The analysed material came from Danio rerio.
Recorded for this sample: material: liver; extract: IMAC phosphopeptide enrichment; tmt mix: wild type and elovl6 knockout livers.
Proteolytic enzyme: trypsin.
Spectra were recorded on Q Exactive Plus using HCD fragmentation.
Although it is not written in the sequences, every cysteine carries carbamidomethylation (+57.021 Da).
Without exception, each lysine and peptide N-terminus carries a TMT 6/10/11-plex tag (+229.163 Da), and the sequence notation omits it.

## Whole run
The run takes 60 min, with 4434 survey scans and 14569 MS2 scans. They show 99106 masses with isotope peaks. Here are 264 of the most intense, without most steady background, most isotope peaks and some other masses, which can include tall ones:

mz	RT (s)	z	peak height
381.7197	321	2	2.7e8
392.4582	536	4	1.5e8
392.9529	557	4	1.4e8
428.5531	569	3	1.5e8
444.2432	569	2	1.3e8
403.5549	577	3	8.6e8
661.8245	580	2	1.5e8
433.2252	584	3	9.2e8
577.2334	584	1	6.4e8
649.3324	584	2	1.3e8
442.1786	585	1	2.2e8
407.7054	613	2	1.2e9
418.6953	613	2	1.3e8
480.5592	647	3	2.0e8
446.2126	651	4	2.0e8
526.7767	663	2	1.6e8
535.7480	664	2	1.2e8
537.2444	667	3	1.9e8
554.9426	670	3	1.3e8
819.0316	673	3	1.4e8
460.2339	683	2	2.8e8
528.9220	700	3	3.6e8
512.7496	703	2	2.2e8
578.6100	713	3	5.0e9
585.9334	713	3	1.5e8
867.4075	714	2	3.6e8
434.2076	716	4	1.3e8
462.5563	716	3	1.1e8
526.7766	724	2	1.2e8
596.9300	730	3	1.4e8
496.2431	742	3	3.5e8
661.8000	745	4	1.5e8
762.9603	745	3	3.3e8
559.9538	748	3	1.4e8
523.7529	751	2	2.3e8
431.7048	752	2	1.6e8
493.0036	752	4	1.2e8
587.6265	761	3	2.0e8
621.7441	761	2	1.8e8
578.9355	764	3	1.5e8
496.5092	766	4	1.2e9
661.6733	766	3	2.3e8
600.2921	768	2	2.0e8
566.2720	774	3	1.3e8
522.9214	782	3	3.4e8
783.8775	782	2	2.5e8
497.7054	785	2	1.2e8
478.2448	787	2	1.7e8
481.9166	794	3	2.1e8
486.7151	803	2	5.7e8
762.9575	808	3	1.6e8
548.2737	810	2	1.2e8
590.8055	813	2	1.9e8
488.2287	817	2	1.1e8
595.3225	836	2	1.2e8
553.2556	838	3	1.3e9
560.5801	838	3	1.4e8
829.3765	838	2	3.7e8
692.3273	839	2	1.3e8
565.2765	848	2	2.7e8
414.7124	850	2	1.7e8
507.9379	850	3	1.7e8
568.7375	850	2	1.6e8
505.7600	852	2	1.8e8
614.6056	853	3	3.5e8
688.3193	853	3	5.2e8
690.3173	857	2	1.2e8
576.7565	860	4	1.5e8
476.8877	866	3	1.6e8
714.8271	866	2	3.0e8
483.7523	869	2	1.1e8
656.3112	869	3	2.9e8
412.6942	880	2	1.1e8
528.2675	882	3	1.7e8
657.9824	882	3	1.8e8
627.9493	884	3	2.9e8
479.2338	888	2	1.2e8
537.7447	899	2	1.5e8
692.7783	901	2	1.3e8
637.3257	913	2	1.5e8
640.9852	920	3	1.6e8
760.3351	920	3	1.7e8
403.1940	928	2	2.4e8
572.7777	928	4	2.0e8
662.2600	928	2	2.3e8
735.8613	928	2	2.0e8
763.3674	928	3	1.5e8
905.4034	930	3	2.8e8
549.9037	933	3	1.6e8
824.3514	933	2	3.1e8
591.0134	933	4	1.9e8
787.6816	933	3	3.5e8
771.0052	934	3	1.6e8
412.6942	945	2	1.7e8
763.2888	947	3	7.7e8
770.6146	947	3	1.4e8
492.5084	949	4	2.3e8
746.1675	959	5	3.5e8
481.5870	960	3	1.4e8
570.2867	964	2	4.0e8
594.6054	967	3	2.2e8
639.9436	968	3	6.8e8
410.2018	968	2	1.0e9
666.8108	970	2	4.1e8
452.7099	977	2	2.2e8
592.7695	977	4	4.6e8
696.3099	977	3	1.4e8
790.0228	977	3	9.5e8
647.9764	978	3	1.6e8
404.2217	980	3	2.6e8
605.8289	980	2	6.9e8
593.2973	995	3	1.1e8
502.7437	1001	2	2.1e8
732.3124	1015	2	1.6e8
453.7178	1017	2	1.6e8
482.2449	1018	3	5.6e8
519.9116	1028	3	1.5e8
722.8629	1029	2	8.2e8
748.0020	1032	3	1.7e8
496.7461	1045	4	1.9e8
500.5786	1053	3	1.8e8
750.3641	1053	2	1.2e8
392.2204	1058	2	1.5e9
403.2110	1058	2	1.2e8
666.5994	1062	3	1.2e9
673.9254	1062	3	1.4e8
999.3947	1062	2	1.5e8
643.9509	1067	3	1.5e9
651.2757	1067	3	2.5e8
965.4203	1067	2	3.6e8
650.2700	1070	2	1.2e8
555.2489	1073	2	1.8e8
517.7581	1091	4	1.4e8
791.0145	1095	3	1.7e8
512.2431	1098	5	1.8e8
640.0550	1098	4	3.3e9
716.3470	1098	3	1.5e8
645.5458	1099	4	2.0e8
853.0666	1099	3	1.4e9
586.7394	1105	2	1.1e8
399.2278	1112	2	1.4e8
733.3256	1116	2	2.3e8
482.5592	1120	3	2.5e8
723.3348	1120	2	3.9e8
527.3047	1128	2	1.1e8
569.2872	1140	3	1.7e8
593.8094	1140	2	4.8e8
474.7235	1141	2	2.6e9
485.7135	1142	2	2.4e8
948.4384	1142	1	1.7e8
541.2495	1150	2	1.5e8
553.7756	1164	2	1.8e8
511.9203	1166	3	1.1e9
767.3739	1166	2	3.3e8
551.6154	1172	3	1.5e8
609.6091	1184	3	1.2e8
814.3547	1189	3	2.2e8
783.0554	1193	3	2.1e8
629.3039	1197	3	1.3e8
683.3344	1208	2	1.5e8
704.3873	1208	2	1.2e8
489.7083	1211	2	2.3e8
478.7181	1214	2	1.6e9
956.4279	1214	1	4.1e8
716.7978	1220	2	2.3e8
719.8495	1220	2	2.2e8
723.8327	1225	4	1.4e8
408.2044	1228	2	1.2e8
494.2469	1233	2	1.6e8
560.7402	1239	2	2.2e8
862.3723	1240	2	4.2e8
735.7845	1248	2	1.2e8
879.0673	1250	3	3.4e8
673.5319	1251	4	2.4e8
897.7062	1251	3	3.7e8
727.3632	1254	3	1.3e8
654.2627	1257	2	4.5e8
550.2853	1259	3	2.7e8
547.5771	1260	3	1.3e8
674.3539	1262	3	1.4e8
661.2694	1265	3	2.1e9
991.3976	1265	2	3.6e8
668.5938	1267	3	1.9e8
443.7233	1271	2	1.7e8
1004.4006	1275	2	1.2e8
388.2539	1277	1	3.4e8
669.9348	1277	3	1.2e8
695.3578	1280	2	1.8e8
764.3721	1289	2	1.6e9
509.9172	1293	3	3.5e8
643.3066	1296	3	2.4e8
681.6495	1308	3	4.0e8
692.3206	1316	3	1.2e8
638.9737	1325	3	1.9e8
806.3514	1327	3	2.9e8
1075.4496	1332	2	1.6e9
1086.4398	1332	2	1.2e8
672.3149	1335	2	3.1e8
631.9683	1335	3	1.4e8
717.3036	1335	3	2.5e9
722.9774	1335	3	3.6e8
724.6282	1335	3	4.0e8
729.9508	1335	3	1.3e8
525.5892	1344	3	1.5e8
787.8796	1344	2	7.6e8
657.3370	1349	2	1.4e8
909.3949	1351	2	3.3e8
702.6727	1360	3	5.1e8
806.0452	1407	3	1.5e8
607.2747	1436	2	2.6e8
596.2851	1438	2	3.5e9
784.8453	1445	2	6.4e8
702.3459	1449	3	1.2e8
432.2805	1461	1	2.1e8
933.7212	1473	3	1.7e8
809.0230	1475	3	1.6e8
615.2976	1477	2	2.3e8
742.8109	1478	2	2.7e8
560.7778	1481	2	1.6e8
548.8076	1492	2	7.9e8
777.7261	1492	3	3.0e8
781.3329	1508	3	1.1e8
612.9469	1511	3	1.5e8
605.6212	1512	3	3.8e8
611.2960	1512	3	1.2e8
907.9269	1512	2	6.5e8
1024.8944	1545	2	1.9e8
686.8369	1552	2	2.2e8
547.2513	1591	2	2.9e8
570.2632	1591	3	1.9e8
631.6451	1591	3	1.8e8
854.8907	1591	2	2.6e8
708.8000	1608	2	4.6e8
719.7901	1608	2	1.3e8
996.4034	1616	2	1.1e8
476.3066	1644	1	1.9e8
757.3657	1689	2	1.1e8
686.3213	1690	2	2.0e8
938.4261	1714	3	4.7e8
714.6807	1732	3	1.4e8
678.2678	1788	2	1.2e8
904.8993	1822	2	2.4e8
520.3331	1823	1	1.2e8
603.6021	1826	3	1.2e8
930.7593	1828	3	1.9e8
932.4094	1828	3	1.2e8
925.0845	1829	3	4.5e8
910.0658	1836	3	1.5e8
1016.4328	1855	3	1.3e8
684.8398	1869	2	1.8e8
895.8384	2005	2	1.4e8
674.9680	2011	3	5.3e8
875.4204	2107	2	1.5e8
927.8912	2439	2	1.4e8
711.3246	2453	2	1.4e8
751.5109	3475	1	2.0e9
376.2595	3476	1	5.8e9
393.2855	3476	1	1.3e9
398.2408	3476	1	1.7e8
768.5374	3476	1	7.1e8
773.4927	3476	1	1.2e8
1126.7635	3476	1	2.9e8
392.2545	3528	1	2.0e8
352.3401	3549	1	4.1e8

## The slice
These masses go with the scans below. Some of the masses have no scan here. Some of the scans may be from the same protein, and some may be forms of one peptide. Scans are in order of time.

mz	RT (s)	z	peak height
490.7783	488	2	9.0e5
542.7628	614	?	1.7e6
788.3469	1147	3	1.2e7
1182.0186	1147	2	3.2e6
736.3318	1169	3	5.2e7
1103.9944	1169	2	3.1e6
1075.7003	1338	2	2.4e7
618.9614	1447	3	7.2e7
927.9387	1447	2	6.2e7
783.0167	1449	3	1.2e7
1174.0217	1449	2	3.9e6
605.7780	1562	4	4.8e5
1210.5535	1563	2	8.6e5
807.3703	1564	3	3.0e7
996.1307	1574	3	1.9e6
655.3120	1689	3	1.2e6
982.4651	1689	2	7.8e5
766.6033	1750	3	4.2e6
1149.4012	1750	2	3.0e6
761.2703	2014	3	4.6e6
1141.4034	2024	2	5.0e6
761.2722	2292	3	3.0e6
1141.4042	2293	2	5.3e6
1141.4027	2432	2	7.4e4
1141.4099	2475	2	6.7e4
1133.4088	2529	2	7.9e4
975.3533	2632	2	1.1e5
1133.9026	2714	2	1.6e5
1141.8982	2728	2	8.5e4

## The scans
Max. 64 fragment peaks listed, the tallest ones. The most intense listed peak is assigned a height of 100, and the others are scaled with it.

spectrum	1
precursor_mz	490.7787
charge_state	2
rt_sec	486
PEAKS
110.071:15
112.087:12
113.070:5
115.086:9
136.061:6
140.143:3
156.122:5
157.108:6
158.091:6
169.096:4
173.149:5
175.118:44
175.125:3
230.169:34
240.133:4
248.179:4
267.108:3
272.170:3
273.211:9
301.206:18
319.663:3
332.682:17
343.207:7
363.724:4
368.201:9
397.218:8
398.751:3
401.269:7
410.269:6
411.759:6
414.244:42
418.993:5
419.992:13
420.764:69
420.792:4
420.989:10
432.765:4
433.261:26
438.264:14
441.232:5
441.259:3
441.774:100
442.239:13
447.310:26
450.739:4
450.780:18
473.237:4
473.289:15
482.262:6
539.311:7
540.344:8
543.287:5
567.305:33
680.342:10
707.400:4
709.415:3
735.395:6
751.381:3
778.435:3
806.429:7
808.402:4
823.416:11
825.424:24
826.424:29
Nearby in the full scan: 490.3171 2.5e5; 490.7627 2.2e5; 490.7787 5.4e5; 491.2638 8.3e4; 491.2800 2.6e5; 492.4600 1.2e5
Ion assignments: y1 +R = 175.12, y4 +PAA = 414.24, y5 +E = 543.29, y6 +H = 680.34, b1 +A = 301.21, b2 +H = 438.26, b3 +E = 567.31, b4++ +P = 332.68, b5 +A = 735.40, b5++ = 368.20, b6 +A = 806.43, y1-H2O = 157.11, y1-NH3 = 158.09, y4-NH3 = 397.22, a1 = 273.21, a2 = 410.27, a3 = 539.31, a5 = 707.40, a6 = 778.44, precursor-NH3++ = 482.26, int(PAA) = 240.13, immonium H = 110.07, immonium R-NH3 = 112.09, cleaved tag = 230.17
Candidates, best first:
#1 AHEPAAR | 90%

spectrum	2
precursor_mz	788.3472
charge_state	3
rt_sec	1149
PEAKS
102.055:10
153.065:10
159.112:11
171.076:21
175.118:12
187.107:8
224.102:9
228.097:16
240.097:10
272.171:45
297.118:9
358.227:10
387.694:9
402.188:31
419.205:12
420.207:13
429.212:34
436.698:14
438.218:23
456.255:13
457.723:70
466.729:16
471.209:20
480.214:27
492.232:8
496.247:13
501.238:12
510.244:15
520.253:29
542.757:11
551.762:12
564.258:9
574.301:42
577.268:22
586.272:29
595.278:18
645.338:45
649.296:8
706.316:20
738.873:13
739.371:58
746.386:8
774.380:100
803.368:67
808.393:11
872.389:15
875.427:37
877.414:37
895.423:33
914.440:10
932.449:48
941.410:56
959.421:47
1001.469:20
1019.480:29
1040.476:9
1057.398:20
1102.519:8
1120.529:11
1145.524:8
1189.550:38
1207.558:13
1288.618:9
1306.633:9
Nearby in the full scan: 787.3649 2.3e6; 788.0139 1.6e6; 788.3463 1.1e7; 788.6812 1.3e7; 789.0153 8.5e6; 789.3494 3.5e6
Ion assignments: y1 +R = 175.12, y2 +P = 272.17, y3 +M[+15.9949] = 419.21, y4 +T = 520.25, y5 +E = 649.30, y6 +G = 706.32, y7 +P = 803.37, y7++ = 402.19, y9 +SS[+79.9663] = 1057.40, b1 +Q = 358.23, b3 +TD = 574.30, b4 +A = 645.34, b5 +E = 774.38, b6 +T = 875.43, b7 +G = 932.45, b8 +S = 1019.48, b9 +T = 1120.53, b10 +S = 1207.56, b11 +V = 1306.63, y4-CH4SO = 456.26, y7-CH4SO = 739.37, y8-H3PO4 = 872.39, y8-H3PO4++ = 436.70, y9-H3PO4 = 959.42, y9-H3PO4++ = 480.21, y11-H3PO4 = 1145.52, b7-H2O = 914.44, b8-H2O = 1001.47, b9-H2O = 1102.52, b10-H2O = 1189.55, b11-H2O = 1288.62, a5 = 746.39, int(SV-CO) = 159.11, int(SV) = 187.11, immonium E = 102.06
Candidates, best first:
#1 QTDAETGSTSVSS[+79.9663]PGETM[+15.9949]PR | 99%

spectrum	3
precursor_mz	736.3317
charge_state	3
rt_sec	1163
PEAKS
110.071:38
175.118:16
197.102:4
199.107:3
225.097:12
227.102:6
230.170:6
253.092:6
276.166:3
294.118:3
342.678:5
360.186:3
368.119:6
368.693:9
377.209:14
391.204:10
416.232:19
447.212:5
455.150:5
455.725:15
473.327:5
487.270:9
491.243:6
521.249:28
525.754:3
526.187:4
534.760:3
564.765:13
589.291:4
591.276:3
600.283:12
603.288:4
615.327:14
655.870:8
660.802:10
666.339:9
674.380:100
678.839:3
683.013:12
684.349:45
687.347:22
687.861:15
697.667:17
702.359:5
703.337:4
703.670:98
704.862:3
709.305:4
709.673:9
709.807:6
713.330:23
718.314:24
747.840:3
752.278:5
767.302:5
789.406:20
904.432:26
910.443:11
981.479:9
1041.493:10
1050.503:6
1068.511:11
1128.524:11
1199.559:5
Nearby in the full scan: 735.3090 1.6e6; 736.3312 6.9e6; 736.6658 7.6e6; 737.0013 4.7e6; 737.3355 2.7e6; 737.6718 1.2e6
Ion assignments: y1 +R = 175.12, y2 +T = 276.17, y3 +T = 377.21, y6 +PSI = 674.38, y7 +D = 789.41, y8 +D = 904.43, y9 +H = 1041.49, y9++ = 521.25, y10 +S = 1128.52, y10++ = 564.77, y11 +A = 1199.56, y11++ = 600.28, y13++ +PE = 713.33, b2 +AD = 416.23, b3 +A = 487.27, b4 +Q = 615.33, b12++ = 767.30, y3-NH3 = 360.19, y11-H2O++ = 591.28, y14-H3PO4++ = 747.84, b5-H3PO4 = 684.35, b7-H3PO4 = 910.44, b8-H3PO4 = 981.48, b9-H3PO4 = 1068.51, b10-H3PO4++ = 603.29, b11-H3PO4++ = 660.80, b12-H3PO4++ = 718.31, precursor-H3PO4+++ = 703.67, int(SH-CO) = 197.10, int(PE-CO) = 199.11, int(SH) = 225.10, int(PE) = 227.10, int(HD) = 253.09, int(HDD) = 368.12, int(SHDD) = 455.15, immonium H = 110.07, cleaved tag = 230.17
Candidates, best first:
#1 ADAQS[+79.9663]PEASHDDPSITTR | 99%

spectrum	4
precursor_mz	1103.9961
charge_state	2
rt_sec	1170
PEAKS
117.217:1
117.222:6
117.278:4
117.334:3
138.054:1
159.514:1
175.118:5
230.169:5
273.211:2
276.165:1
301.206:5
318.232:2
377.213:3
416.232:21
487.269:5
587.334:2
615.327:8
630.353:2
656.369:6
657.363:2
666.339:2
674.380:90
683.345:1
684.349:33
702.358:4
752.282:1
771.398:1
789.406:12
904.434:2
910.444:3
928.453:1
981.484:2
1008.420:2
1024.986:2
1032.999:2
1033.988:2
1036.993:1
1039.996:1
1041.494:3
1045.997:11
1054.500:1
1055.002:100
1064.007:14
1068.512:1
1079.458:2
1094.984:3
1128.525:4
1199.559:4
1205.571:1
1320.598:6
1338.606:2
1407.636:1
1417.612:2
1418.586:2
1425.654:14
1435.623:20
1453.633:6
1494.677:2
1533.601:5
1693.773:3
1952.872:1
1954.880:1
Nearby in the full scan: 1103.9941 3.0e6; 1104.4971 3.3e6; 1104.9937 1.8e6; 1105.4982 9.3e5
The same neutral mass as scan 3, at another charge and at about the same time. Recurring here: that scan's y2, y3, y6, y7, y8, y9, y10 and y11.
Ion assignments: y1 +R = 175.12, y2 +T = 276.17, y3 +T = 377.21, y6 +PSI = 674.38, y7 +D = 789.41, y8 +D = 904.43, y9 +H = 1041.49, y10 +S = 1128.53, y11 +A = 1199.56, y13 +PE = 1425.65, b1 +A = 301.21, b2 +D = 416.23, b3 +A = 487.27, b4 +Q = 615.33, b7 +S[+79.9663]PE = 1008.42, b8 +A = 1079.46, b12 = 1533.60, y6-H2O = 656.37, y7-H2O = 771.40, y13-H2O = 1407.64, y14-H3PO4 = 1494.68, y16-H3PO4 = 1693.77, b5-H3PO4 = 684.35, b7-H3PO4 = 910.44, b8-H3PO4 = 981.48, b9-H3PO4 = 1068.51, b10-H3PO4 = 1205.57, b11-H3PO4 = 1320.60, b12-H3PO4 = 1435.62, a1 = 273.21, a4 = 587.33, precursor-H3PO4++ = 1055.00, precursor-H2O++ = 1094.98, cleaved tag = 230.17
Candidates, best first:
#1 ADAQS[+79.9663]PEASHDDPSITTR | 99%

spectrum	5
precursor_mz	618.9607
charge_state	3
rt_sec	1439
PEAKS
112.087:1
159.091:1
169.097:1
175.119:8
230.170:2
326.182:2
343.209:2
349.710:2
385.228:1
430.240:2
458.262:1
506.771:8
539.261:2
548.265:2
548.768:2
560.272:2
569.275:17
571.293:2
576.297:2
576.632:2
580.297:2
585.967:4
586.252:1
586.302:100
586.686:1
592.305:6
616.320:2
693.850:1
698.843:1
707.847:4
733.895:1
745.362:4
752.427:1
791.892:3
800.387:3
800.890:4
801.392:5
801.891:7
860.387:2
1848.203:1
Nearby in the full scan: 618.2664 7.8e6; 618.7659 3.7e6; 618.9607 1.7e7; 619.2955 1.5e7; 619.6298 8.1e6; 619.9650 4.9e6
Ion assignments: y1 +R = 175.12, y3 +PA = 343.21, y4 +S = 430.24, y5 +W = 616.32, y6 +E = 745.36, y7 +D = 860.39, y3-NH3 = 326.18, b5-H3PO4++ = 349.71, b6-H3PO4++ = 385.23, b8-H3PO4++ = 506.77, b9-H3PO4++ = 571.29, b11-H3PO4++ = 707.85, b13-H3PO4++ = 791.89, precursor-H3PO4+++ = 586.30, int(PA) = 169.10, immonium R-NH3 = 112.09, immonium W = 159.09, cleaved tag = 230.17
Candidates, best first:
#1 S[+79.9663]VGSRAQDEWSPAR | 65%
#2 SVGS[+79.9663]RAQDEWSPAR | 35%

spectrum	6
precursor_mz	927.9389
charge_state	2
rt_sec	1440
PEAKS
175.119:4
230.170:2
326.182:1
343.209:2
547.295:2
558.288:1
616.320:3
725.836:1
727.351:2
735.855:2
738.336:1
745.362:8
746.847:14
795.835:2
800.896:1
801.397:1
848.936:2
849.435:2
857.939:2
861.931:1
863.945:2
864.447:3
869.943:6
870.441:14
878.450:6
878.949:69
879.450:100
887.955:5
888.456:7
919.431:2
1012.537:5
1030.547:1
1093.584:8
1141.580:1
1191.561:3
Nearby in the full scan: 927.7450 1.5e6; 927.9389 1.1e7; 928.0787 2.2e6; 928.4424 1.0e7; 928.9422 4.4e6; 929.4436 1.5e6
Ion assignments: y1 +R = 175.12, y3 +PA = 343.21, y5 +WS = 616.32, y6 +E = 745.36, y3-NH3 = 326.18, y6-H2O = 727.35, b8-H3PO4 = 1012.54, b9-H3PO4 = 1141.58, precursor-H3PO4++ = 878.95, precursor-NH3++ = 919.43, cleaved tag = 230.17, precursor-H3PO4++ M+1 = 879.45
Candidates, best first:
#1 S[+79.9663]VGSRAQDEWSPAR | 50%
#2 SVGS[+79.9663]RAQDEWSPAR | 40%

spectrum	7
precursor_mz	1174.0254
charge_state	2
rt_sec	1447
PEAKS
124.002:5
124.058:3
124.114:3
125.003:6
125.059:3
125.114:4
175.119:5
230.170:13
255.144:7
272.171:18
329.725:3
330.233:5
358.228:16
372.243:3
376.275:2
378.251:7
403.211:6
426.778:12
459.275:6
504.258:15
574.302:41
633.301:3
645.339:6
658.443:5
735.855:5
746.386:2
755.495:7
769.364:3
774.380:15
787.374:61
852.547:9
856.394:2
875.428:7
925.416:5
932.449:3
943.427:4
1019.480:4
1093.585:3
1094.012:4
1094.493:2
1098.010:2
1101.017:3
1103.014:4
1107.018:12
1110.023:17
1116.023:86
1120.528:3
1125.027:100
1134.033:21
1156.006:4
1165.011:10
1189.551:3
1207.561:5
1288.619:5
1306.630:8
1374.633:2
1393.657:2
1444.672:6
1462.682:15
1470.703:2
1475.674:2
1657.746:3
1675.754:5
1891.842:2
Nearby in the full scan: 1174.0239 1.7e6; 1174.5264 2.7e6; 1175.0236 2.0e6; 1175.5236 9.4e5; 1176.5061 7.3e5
Compared with scan 2, the neutral mass is about 15.98 Da lighter. Recurring here: that scan's b6, b7, b8, b9, b10, b11, y1 and y2. Shifted by that mass: scan 2's y3 to 403.21, y4 to 504.26, y5 to 633.30, y7 to 787.37.
Ion assignments: y1 +R = 175.12, y2 +P = 272.17, y3 +M = 403.21, y4 +T = 504.26, y5 +E = 633.30, y7 +PG = 787.37, b1 +Q = 358.23, b2 +T = 459.28, b3 +D = 574.30, b4 +A = 645.34, b5 +E = 774.38, b6 +T = 875.43, b7 +G = 932.45, b8 +S = 1019.48, b9 +T = 1120.53, b10 +S = 1207.56, b11 +V = 1306.63, b12 +S = 1393.66, y2-NH3 = 255.14, y7-H2O = 769.36, y8-H3PO4 = 856.39, y9-H3PO4 = 943.43, y14-H3PO4 = 1374.63, y15-H3PO4 = 1475.67, y17-H3PO4 = 1675.75, y19-H3PO4 = 1891.84, b10-H2O = 1189.55, b11-H2O = 1288.62, b13-H3PO4 = 1462.68, a1 = 330.23, a5 = 746.39, precursor-H3PO4++ = 1125.03, precursor-H2O++ = 1165.01, cleaved tag = 230.17
Candidates, best first:
#1 QTDAETGSTSVSS[+79.9663]PGETMPR | 99%

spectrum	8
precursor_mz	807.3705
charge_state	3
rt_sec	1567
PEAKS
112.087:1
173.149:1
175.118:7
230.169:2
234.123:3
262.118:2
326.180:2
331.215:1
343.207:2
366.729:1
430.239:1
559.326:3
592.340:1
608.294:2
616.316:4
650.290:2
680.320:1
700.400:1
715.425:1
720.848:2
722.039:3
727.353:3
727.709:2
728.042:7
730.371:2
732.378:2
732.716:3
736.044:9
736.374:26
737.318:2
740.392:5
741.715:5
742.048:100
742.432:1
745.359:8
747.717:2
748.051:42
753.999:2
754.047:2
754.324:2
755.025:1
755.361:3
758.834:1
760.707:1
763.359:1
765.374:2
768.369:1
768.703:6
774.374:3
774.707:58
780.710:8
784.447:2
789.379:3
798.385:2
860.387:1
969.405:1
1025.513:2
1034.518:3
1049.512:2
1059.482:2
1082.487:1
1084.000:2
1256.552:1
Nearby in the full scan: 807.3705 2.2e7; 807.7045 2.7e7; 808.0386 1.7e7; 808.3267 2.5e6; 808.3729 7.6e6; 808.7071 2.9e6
Ion assignments: y1 +R = 175.12, y3 +PA = 343.21, y4 +S = 430.24, y5 +W = 616.32, y6 +E = 745.36, y7 +D = 860.39, y9 +AQ = 1059.48, y10++ +R = 608.29, b1 +T = 331.22, b3 +VE = 559.33, b4 +R = 715.43, y3-NH3 = 326.18, y6-H2O = 727.35, y13-H3PO4++ = 720.85, b5-H3PO4 = 784.45, b12-H3PO4++ = 789.38, precursor-H3PO4+++ = 774.71, immonium R-NH3 = 112.09, cleaved tag = 230.17
Candidates, best first:
#1 TVERS[+79.9663]VGS[+79.9663]RAQDEWSPAR | 99%

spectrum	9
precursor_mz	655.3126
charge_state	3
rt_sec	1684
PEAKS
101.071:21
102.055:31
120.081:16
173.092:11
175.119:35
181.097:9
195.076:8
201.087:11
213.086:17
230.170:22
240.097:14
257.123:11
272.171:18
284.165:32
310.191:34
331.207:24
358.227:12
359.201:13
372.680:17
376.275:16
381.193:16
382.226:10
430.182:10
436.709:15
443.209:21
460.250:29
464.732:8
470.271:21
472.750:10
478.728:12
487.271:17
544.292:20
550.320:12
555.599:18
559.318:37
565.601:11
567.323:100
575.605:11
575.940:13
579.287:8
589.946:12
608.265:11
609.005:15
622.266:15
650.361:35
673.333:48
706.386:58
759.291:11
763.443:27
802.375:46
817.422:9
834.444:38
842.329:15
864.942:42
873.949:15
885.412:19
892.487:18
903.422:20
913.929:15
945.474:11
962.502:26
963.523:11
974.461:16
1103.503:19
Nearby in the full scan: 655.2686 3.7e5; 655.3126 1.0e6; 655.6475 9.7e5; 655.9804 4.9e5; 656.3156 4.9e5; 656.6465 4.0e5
Ion assignments: y1 +R = 175.12, y2 +P = 272.17, y4 +PT = 470.27, y5 +P = 567.32, y5++ = 284.17, b1 +Q = 358.23, b2 +E = 487.27, b3 +G = 544.29, b4 +E = 673.33, b5 +E = 802.38, b6 +T = 903.42, b7 +A = 974.46, b8 +E = 1103.50, y6-H3PO4 = 650.36, y7-H3PO4 = 763.44, y7-H3PO4++ = 382.23, y8-H3PO4 = 892.49, y9-H3PO4 = 963.52, b6-H2O = 885.41, immonium Q = 101.07, immonium E = 102.06, cleaved tag = 230.17
Candidates, best first:
#1 QEGEETAELT[+79.9663]PPTPR | 99%

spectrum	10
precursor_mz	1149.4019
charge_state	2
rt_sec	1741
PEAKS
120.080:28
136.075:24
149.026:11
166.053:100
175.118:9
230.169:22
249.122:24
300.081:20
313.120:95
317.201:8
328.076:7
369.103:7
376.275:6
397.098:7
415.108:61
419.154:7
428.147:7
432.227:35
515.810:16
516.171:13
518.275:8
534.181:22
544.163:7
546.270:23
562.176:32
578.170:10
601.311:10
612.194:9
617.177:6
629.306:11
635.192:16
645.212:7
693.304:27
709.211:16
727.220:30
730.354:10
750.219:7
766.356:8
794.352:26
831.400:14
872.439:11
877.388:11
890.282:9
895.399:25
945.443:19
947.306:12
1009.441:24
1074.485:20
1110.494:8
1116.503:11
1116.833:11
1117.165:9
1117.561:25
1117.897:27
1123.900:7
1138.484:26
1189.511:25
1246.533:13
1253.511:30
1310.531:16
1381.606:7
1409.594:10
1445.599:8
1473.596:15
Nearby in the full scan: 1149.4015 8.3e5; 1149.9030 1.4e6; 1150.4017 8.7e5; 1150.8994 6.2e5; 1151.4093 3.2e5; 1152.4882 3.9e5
Ion assignments: y1 +M[+15.9949] = 166.05, y2 +F = 313.12, y3 +D = 428.15, b1 +S = 317.20, b2 +D = 432.23, b3 +N = 546.27, b4 +M[+15.9949] = 693.30, b5 +T = 794.35, b6 +T = 895.40, b7 +N = 1009.44, b8 +E = 1138.48, b9 +D = 1253.51, b10 +G = 1310.53, b11 +Y = 1473.60, y2-CH4SO = 249.12, y5-H3PO4 = 612.19, y6-H3PO4 = 727.22, y7-H3PO4 = 890.28, y8-H3PO4 = 947.31, b4-CH4SO = 629.31, b5-CH4SO = 730.35, b6-CH4SO = 831.40, b6-H2O = 877.39, b7-CH4SO = 945.44, b8-CH4SO = 1074.49, b9-CH4SO = 1189.51, b10-CH4SO = 1246.53, b11-CH4SO = 1409.59, a3 = 518.28, a5 = 766.36, a8 = 1110.49, a11 = 1445.60, immonium F = 120.08, immonium Y = 136.08, cleaved tag = 230.17
Candidates, best first:
#1 SDNM[+15.9949]TTNEDGYDS[+79.9663]DDFM[+15.9949] | 99%

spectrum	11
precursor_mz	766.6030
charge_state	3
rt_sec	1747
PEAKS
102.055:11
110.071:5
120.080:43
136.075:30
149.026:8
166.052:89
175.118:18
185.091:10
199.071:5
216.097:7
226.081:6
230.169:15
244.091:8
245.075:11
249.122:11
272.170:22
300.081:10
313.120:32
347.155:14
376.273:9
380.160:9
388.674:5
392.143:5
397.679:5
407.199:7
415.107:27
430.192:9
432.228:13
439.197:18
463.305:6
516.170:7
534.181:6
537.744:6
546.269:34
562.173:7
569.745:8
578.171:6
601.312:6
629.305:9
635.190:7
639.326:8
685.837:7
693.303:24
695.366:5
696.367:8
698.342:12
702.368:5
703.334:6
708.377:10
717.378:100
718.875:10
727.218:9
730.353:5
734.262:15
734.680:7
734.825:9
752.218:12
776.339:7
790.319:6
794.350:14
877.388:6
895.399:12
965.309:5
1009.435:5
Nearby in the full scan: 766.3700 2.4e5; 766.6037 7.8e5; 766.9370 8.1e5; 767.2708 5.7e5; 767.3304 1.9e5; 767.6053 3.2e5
Same neutral mass as scan 10, at another charge and at about the same time. The peaks in common include that scan's b2, b3, b4, b5, b6, b7, y1 and y2.
Ion assignments: y1 +M[+15.9949] = 166.05, y2 +F = 313.12, b2 +SD = 432.23, b3 +N = 546.27, b4 +M[+15.9949] = 693.30, b5 +T = 794.35, b6 +T = 895.40, b7 +N = 1009.44, y2-CH4SO = 249.12, y6-H3PO4 = 727.22, b4-CH4SO = 629.31, b5-CH4SO = 730.35, b5-H2O = 776.34, b6-H2O = 877.39, immonium E = 102.06, immonium F = 120.08, immonium Y = 136.08, cleaved tag = 230.17
Candidates, best first:
#1 SDNM[+15.9949]TTNEDGYDS[+79.9663]DDFM[+15.9949] | 85%
#2 SDNM[+15.9949]TTNEDGY[+79.9663]DSDDFM[+15.9949] | 15%

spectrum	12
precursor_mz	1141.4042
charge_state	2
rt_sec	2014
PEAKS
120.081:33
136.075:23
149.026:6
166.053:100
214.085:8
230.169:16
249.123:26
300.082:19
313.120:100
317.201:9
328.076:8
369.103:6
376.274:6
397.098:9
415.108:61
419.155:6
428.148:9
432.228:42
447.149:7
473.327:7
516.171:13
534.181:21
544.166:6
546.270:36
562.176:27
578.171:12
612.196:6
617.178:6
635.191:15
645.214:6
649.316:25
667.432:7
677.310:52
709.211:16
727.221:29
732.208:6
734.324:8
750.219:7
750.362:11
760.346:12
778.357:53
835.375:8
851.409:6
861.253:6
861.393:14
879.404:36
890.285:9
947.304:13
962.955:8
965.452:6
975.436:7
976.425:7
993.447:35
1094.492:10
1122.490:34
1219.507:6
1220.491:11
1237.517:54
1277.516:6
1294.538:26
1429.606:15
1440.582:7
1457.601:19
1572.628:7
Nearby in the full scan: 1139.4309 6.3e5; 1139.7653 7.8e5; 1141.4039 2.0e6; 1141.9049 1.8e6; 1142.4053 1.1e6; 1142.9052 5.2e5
Against scan 11, the neutral mass is about 15.99 Da lighter. Recurring here: scan 11's b2, b3, y1 and y2. Shifted by that mass: scan 11's b4 to 677.31, b5 to 778.36, b6 to 879.40, b7 to 993.45.
Ion assignments: y1 +M[+15.9949] = 166.05, y2 +F = 313.12, y3 +D = 428.15, b1 +S = 317.20, b2 +D = 432.23, b3 +N = 546.27, b4 +M = 677.31, b5 +T = 778.36, b6 +T = 879.40, b7 +N = 993.45, b8 +E = 1122.49, b9 +D = 1237.52, b10 +G = 1294.54, b11 +Y = 1457.60, b12 +D = 1572.63, y2-CH4SO = 249.12, y5-H3PO4 = 612.20, y6-H3PO4 = 727.22, y7-H3PO4 = 890.29, y8-H3PO4 = 947.30, b5-H2O = 760.35, b6-H2O = 861.39, b7-H2O = 975.44, b7-NH3 = 976.43, b9-H2O = 1219.51, b9-NH3 = 1220.49, b10-NH3 = 1277.52, b11-NH3 = 1440.58, a4 = 649.32, a5 = 750.36, a6 = 851.41, a7 = 965.45, a8 = 1094.49, a11 = 1429.61, immonium F = 120.08, immonium Y = 136.08, cleaved tag = 230.17
Candidates, best first:
#1 SDNMTTNEDGYDS[+79.9663]DDFM[+15.9949] | 99%

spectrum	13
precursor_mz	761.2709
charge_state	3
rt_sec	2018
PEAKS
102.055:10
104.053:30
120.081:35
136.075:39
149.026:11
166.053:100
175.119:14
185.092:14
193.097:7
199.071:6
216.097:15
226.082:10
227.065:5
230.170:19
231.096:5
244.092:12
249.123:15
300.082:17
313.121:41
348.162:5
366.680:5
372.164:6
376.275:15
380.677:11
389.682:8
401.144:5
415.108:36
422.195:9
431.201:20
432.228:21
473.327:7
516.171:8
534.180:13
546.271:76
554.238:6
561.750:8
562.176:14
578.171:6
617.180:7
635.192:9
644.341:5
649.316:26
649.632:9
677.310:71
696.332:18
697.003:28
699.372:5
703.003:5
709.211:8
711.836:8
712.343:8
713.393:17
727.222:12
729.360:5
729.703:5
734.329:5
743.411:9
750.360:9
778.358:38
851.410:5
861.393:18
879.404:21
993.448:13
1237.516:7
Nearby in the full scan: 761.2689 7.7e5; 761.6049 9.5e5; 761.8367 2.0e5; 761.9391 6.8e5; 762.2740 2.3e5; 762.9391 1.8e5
Same neutral mass as scan 12, at another charge and at about the same time. The peaks in common include that scan's b3, b4, b5, b6, b7, b9, y1 and y2.
Ion assignments: y1 +M[+15.9949] = 166.05, y2 +F = 313.12, b2 +SD = 432.23, b3 +N = 546.27, b4 +M = 677.31, b5 +T = 778.36, b6 +T = 879.40, b7 +N = 993.45, b9 +ED = 1237.52, y2-CH4SO = 249.12, y6-H3PO4 = 727.22, b6-H2O = 861.39, a4 = 649.32, a5 = 750.36, a6 = 851.41, int(TN) = 216.10, int(NE-H2O) = 226.08, int(NE) = 244.09, immonium E = 102.06, immonium M = 104.05, immonium F = 120.08, immonium Y = 136.08, cleaved tag = 230.17
Candidates, best first:
#1 SDNMTTNEDGYDS[+79.9663]DDFM[+15.9949] | 85%
#2 SDNMTTNEDGY[+79.9663]DSDDFM[+15.9949] | 15%

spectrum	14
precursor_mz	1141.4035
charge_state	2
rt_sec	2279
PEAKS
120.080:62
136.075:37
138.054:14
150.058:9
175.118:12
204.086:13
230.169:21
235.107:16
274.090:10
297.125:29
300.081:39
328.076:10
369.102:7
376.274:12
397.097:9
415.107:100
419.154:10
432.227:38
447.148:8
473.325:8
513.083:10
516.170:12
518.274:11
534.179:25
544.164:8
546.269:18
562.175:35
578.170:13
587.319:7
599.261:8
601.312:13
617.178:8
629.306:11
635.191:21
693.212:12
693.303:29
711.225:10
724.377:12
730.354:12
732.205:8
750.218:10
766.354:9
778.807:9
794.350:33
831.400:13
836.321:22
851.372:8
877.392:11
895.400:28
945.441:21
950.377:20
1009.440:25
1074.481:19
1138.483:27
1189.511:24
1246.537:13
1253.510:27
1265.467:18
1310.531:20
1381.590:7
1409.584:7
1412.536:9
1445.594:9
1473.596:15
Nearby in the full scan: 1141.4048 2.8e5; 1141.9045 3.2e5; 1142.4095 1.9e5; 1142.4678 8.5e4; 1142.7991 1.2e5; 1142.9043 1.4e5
Compared with scan 11, the neutral mass is about 15.99 Da lighter. The peaks in common include that scan's b2, b3, b4, b5, b6 and b7. Shifted by that mass: that scan's y1 to 150.06, y2 to 297.13.
Ion assignments: y1 +M = 150.06, y2 +F = 297.13, b2 +SD = 432.23, b3 +N = 546.27, b4 +M[+15.9949] = 693.30, b5 +T = 794.35, b6 +T = 895.40, b7 +N = 1009.44, b8 +E = 1138.48, b9 +D = 1253.51, b10 +G = 1310.53, b11 +Y = 1473.60, y6-H3PO4 = 711.23, b4-CH4SO = 629.31, b5-CH4SO = 730.35, b6-CH4SO = 831.40, b6-H2O = 877.39, b7-CH4SO = 945.44, b8-CH4SO = 1074.48, b9-CH4SO = 1189.51, b10-CH4SO = 1246.54, a3 = 518.27, a5 = 766.35, a11 = 1445.59, int(DS[+79.9663]DD) = 513.08, immonium F = 120.08, immonium Y = 136.08, cleaved tag = 230.17
Candidates, best first:
#1 SDNM[+15.9949]TTNEDGYDS[+79.9663]DDFM | 98%

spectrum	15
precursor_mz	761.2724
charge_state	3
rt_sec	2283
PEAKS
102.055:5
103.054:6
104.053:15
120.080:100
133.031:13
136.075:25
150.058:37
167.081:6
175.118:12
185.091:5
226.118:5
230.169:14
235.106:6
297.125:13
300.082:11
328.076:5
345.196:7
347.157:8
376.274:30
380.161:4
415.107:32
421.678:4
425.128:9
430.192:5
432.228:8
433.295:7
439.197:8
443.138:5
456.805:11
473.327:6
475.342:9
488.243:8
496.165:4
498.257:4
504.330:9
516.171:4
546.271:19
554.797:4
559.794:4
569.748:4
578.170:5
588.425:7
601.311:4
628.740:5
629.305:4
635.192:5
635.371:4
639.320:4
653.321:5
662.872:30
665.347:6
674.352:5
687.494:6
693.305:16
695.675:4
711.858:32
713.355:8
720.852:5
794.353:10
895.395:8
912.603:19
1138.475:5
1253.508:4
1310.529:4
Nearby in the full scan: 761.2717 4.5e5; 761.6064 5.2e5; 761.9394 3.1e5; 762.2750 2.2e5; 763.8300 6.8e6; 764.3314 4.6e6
Same neutral mass as scan 14, at another charge and at about the same time. Recurring here: scan 14's b4, b5, b6, b8, b9, b10, y1 and y2.
Ion assignments: y1 +M = 150.06, y2 +F = 297.13, b2 +SD = 432.23, b3 +N = 546.27, b4 +M[+15.9949] = 693.31, b5 +T = 794.35, b6 +T = 895.40, b8 +NE = 1138.48, b9 +D = 1253.51, b10 +G = 1310.53, b4-CH4SO = 629.31, immonium E = 102.06, immonium M = 104.05, immonium F = 120.08, immonium Y = 136.08, cleaved tag = 230.17
Candidates, best first:
#1 SDNM[+15.9949]TTNEDGYDS[+79.9663]DDFM | 85%
#2 SDNM[+15.9949]TTNEDGY[+79.9663]DSDDFM | 15%

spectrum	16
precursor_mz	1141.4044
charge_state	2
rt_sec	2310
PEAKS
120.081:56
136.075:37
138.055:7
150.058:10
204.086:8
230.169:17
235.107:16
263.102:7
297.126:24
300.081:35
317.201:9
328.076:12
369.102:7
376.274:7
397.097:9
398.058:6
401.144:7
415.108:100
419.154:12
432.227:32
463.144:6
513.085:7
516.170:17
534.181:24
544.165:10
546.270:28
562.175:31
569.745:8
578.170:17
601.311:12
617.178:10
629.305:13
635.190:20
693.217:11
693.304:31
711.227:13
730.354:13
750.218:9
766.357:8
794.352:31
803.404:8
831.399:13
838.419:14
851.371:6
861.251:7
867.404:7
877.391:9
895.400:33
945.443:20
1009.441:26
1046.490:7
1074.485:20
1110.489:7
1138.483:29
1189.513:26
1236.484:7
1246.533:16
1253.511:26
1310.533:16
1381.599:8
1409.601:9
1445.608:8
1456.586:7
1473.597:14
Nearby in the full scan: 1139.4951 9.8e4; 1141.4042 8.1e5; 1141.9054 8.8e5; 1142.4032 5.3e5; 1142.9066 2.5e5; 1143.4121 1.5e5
The same precursor as scan 12, but 5 min later. A modification may sit on another residue here, which would move the fragments between the two sites. Recurring here: scan 12's b1, b2 and b3.
Ion assignments: y1 +M = 150.06, y2 +F = 297.13, b1 +S = 317.20, b2 +D = 432.23, b3 +N = 546.27, b4 +M[+15.9949] = 693.30, b5 +T = 794.35, b6 +T = 895.40, b7 +N = 1009.44, b8 +E = 1138.48, b9 +D = 1253.51, b10 +G = 1310.53, b11 +Y = 1473.60, y6-H3PO4 = 711.23, b4-CH4SO = 629.31, b5-CH4SO = 730.35, b6-CH4SO = 831.40, b6-H2O = 877.39, b7-CH4SO = 945.44, b8-CH4SO = 1074.49, b9-CH4SO = 1189.51, b9-NH3 = 1236.48, b10-CH4SO = 1246.53, b11-CH4SO = 1409.60, a5 = 766.36, a6 = 867.40, a8 = 1110.49, a11 = 1445.61, int(DF-CO) = 235.11, int(DF) = 263.10, int(DS[+79.9663]D) = 398.06, int(DS[+79.9663]DD) = 513.09, immonium F = 120.08, immonium Y = 136.08, cleaved tag = 230.17
Candidates, best first:
#1 SDNM[+15.9949]TTNEDGYDS[+79.9663]DDFM | 98%

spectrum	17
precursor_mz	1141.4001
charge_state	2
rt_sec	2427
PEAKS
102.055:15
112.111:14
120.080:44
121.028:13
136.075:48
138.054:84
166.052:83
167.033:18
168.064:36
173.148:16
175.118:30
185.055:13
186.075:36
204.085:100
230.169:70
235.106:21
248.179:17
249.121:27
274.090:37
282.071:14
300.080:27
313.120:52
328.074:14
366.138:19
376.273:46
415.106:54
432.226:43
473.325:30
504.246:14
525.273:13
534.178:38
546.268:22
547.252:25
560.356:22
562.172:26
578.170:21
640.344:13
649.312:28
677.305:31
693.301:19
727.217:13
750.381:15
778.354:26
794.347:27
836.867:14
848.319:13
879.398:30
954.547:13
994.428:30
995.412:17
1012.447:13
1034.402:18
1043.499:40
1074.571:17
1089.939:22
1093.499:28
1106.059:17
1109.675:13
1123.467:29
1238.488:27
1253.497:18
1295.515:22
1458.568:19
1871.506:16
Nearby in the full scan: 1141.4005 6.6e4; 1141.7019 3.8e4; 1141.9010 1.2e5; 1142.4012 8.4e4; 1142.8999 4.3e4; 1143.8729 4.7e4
The same neutral mass as scan 13, at another charge, but 7 min later. Recurring here: that scan's b2, b3, b4, b5, b6, y1 and y2.
Ion assignments: y1 +M[+15.9949] = 166.05, y2 +F = 313.12, b2 +SD = 432.23, b3 +N = 546.27, b4 +M = 677.31, b5 +T = 778.35, b6 +T = 879.40, y2-CH4SO = 249.12, y6-H3PO4 = 727.22, a4 = 649.31, immonium E = 102.06, immonium F = 120.08, immonium Y = 136.08, cleaved tag = 230.17
Candidates, best first:
#1 SDNMTTNEDGYDS[+79.9663]DDFM[+15.9949] | 95%

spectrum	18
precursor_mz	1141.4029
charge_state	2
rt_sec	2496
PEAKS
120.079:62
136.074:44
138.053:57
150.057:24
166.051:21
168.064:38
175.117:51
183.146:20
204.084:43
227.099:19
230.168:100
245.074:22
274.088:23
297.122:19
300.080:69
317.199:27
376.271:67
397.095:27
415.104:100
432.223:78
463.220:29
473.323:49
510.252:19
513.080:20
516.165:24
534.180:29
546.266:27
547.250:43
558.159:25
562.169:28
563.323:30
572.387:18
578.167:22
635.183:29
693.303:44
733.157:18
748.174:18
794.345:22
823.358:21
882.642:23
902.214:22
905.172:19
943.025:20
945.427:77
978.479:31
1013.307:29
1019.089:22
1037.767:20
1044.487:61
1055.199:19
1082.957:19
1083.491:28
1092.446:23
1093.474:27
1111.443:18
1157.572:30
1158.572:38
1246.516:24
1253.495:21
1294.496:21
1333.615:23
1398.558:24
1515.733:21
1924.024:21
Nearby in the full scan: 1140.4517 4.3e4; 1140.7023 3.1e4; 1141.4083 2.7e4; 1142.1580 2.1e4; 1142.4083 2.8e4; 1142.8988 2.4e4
The same precursor as scan 14, but 4 min later. Recurring here: scan 14's b2, b3, b4, b5, b9, y1 and y2.
Ion assignments: y1 +M = 150.06, y2 +F = 297.12, b1 +S = 317.20, b2 +D = 432.22, b3 +N = 546.27, b4 +M[+15.9949] = 693.30, b5 +T = 794.35, b9 = 1253.50, b10-CH4SO = 1246.52, immonium F = 120.08, immonium Y = 136.07, cleaved tag = 230.17
Candidates, best first:
#1 SDNM[+15.9949]TTNEDGYDS[+79.9663]DDFM | 85%
#2 SDNM[+15.9949]TTNEDGY[+79.9663]DSDDFM | 5%
#3 SDNM[+15.9949]TT[+79.9663]NEDGYDSDDFM | 5%

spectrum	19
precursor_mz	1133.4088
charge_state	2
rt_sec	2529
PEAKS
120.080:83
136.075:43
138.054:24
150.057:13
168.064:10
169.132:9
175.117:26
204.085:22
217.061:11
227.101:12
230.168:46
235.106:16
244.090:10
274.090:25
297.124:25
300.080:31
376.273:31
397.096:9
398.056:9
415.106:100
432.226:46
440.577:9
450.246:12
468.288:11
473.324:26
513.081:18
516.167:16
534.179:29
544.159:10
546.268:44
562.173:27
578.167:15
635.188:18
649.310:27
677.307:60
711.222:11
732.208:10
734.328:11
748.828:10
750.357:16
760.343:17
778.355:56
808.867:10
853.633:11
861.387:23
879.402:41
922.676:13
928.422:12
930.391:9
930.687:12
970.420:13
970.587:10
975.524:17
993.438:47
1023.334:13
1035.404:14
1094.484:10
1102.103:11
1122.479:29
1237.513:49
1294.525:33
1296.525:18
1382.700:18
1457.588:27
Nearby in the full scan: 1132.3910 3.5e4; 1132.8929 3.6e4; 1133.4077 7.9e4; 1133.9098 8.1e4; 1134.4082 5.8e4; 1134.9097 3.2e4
Against scan 17, the neutral mass is about 15.98 Da lighter. The peaks in common include scan 17's b2, b3, b4, b5 and b6.
Ion assignments: y1 +M = 150.06, y2 +F = 297.12, b2 +SD = 432.23, b3 +N = 546.27, b4 +M = 677.31, b5 +T = 778.36, b6 +T = 879.40, b7 +N = 993.44, b8 +E = 1122.48, b9 +D = 1237.51, b10 +G = 1294.53, b11 +Y = 1457.59, y6-H3PO4 = 711.22, b5-H2O = 760.34, b6-H2O = 861.39, a4 = 649.31, a5 = 750.36, a8 = 1094.48, int(NE) = 244.09, int(DS[+79.9663]D) = 398.06, int(DS[+79.9663]DD) = 513.08, immonium F = 120.08, immonium Y = 136.08, cleaved tag = 230.17
Candidates, best first:
#1 SDNMTTNEDGYDS[+79.9663]DDFM | 98%

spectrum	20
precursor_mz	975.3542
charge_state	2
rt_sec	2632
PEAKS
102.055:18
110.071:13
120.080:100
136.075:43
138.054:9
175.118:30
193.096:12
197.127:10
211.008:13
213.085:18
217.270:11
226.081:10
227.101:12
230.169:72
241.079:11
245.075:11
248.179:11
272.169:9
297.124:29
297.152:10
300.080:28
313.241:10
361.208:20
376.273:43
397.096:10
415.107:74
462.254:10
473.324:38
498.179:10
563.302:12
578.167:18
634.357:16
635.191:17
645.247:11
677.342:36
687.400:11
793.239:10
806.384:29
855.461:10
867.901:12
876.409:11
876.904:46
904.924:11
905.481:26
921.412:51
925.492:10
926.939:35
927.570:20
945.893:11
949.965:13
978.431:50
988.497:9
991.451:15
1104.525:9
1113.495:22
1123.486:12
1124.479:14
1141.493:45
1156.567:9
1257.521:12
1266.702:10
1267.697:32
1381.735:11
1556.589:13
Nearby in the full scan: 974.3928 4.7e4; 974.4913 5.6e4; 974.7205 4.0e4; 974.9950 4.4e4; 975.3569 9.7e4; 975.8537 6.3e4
Relative to scan 19, this peptide measures about 316.11 Da lighter. The peaks in common include scan 19's y2. Moved by the same mass: scan 19's b5 to 462.25 (b2 here), b6 to 563.30 (b3 here), b7 to 677.34 (b4 here), b8 to 806.38 (b5 here), b9 to 921.41 (b6 here).
Ion assignments: y2 +FM = 297.12, b1 +M = 361.21, b2 +T = 462.25, b3 +T = 563.30, b4 +N = 677.34, b5 +E = 806.38, b6 +D = 921.41, b7 +G = 978.43, b8 +Y = 1141.49, b8-H2O = 1123.49, a8 = 1113.50, immonium E = 102.06, immonium F = 120.08, immonium Y = 136.08, cleaved tag = 230.17
Candidates, best first:
#1 MTTNEDGYDS[+79.9663]DDFM | 99%

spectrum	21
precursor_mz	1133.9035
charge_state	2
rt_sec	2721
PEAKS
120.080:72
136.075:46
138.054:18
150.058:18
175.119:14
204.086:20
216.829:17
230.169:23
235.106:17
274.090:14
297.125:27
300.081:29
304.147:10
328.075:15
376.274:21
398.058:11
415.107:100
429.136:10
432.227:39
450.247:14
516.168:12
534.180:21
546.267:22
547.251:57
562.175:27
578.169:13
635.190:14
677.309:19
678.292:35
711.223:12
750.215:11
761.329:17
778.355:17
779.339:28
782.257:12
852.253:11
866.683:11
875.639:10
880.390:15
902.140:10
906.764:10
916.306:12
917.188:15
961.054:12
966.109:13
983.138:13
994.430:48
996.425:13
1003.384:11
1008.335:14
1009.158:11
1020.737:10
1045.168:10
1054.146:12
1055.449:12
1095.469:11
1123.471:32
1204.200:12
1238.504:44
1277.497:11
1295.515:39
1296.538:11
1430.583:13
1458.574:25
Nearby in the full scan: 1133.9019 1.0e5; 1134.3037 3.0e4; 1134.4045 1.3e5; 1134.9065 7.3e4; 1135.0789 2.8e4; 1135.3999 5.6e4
Compared with scan 19, the neutral mass is about 0.99 Da heavier. The peaks in common include scan 19's b2, y1 and y2. Shifted by that mass: scan 19's b3 to 547.25, b4 to 678.29, b5 to 779.34, b6 to 880.39, b7 to 994.43.
Ion assignments: y1 +M = 150.06, y2 +F = 297.13, b2 +SD = 432.23, b3 +N[+0.9840] = 547.25, b4 +M = 678.29, b5 +T = 779.34, b6 +T = 880.39, b7 +N = 994.43, b8 +E = 1123.47, b9 +D = 1238.50, b10 +G = 1295.52, y6-H2O = 711.22, b5-H2O = 761.33, b10-H2O = 1277.50, a8 = 1095.47, immonium F = 120.08, immonium Y = 136.08, cleaved tag = 230.17
Candidates, best first:
#1 SDN[+0.9840]MTTNEDGY[+79.9663]DSDDFM | 70%

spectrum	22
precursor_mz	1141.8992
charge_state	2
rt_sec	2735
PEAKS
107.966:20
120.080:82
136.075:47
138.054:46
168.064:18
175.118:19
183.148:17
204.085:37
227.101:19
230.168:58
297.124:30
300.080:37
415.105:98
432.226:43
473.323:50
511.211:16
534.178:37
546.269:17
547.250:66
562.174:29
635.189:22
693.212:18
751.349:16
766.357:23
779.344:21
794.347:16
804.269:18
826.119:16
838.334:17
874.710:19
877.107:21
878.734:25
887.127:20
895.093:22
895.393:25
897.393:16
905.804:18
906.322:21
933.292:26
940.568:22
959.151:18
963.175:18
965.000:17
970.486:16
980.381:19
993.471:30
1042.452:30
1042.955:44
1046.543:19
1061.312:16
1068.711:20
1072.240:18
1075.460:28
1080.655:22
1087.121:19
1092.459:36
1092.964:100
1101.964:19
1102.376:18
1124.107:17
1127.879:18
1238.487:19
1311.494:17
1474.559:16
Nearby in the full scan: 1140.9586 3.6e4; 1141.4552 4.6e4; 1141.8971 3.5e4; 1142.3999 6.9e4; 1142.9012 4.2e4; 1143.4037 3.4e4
Ion assignments: y2 +FM = 297.12, b2 +SD = 432.23, b3 +N = 546.27, b5 +M[+15.9949]T = 794.35, b6 +T = 895.39, a5 = 766.36, immonium F = 120.08, immonium Y = 136.08, cleaved tag = 230.17
Candidates, best first:
#1 SDNM[+15.9949]TTNEDGYDS[+79.9663]DDFM isolated at M+1 | 30%

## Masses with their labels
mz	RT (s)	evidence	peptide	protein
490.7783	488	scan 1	AHEPAAR	Mannosyl-oligosaccharide 1,2-alpha-mannosidase IA isoform X1 (A0AC58HI94)
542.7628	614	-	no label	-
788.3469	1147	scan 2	QTDAETGSTSVSS[+79.9663]PGETM[+15.9949]PR	huwe1
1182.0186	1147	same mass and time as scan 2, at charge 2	QTDAETGSTSVSS[+79.9663]PGETM[+15.9949]PR	huwe1
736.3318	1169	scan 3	ADAQS[+79.9663]PEASHDDPSITTR	huwe1
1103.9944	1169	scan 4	ADAQS[+79.9663]PEASHDDPSITTR	huwe1
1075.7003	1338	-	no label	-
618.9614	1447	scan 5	S[+79.9663]VGSRAQDEWSPAR (site uncertain)	Mannosyl-oligosaccharide 1,2-alpha-mannosidase IA isoform X1 (A0AC58HI94)
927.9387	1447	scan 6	S[+79.9663]VGSRAQDEWSPAR (site uncertain)	Mannosyl-oligosaccharide 1,2-alpha-mannosidase IA isoform X1 (A0AC58HI94)
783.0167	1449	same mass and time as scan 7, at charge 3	QTDAETGSTSVSS[+79.9663]PGETMPR	huwe1
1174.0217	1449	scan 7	QTDAETGSTSVSS[+79.9663]PGETMPR	huwe1
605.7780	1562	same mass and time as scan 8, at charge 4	TVERS[+79.9663]VGS[+79.9663]RAQDEWSPAR	Mannosyl-oligosaccharide 1,2-alpha-mannosidase IA isoform X1 (A0AC58HI94)
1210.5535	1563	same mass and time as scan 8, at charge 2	TVERS[+79.9663]VGS[+79.9663]RAQDEWSPAR	Mannosyl-oligosaccharide 1,2-alpha-mannosidase IA isoform X1 (A0AC58HI94)
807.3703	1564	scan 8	TVERS[+79.9663]VGS[+79.9663]RAQDEWSPAR	Mannosyl-oligosaccharide 1,2-alpha-mannosidase IA isoform X1 (A0AC58HI94)
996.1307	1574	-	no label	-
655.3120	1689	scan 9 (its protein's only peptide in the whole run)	QEGEETAELT[+79.9663]PPTPR	nfrkb (rests on one peptide)
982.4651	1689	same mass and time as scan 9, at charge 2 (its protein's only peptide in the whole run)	QEGEETAELT[+79.9663]PPTPR	nfrkb (rests on one peptide)
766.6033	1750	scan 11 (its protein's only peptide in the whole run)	SDNM[+15.9949]TTNEDGYDS[+79.9663]DDFM[+15.9949] (site uncertain)	ccdc25 (rests on one peptide)
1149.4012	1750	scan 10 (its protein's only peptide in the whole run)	SDNM[+15.9949]TTNEDGYDS[+79.9663]DDFM[+15.9949]	ccdc25 (rests on one peptide)
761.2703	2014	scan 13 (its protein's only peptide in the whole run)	SDNMTTNEDGYDS[+79.9663]DDFM[+15.9949] (site uncertain)	ccdc25 (rests on one peptide)
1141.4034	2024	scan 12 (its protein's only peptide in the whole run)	SDNMTTNEDGYDS[+79.9663]DDFM[+15.9949]	ccdc25 (rests on one peptide)
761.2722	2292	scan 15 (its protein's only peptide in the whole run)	SDNM[+15.9949]TTNEDGYDS[+79.9663]DDFM (site uncertain)	ccdc25 (rests on one peptide)
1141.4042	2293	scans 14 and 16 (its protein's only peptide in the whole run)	SDNM[+15.9949]TTNEDGYDS[+79.9663]DDFM	ccdc25 (rests on one peptide)
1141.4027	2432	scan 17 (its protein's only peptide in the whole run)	SDNMTTNEDGYDS[+79.9663]DDFM[+15.9949]	ccdc25 (rests on one peptide)
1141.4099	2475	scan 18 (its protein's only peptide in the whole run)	SDNM[+15.9949]TTNEDGYDS[+79.9663]DDFM (site uncertain)	ccdc25 (rests on one peptide)
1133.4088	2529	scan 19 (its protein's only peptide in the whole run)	SDNMTTNEDGYDS[+79.9663]DDFM	ccdc25 (rests on one peptide)
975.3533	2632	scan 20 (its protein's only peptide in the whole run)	MTTNEDGYDS[+79.9663]DDFM	ccdc25 (rests on one peptide)
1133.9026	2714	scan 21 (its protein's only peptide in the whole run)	SDN[+0.9840]MTTNEDGY[+79.9663]DSDDFM (uncertain)	ccdc25, if the peptide is right (rests on one peptide)
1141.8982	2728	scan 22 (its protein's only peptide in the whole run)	SDNM[+15.9949]TTNEDGYDS[+79.9663]DDFM isolated at M+1 (only a guess)	ccdc25, if the peptide is right (rests on one peptide)

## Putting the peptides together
- Scans 1, 5, 6 and 8: 3 peptides of Mannosyl-oligosaccharide 1,2-alpha-mannosidase IA isoform X1 (LOC101882461, A0AC58HI94). These scans cover residues 107-131 of its 637 residues.
- Scans 2, 3, 4 and 7: 2 peptides of E3 ubiquitin-protein ligase HUWE1 (huwe1, A0A8M9Q812). These scans cover residues 2999-3018 and 3809-3826 of its 4569 residues.
- Scans 10, 11, 12, 13, 14, 15, 16, 17, 18, 19 and 20: 2 peptides of Coiled-coil domain-containing protein 25 (ccdc25, Q7T312). These scans cover residues 191-207 of its 207 residues. Scans 21 and 22 may belong here too.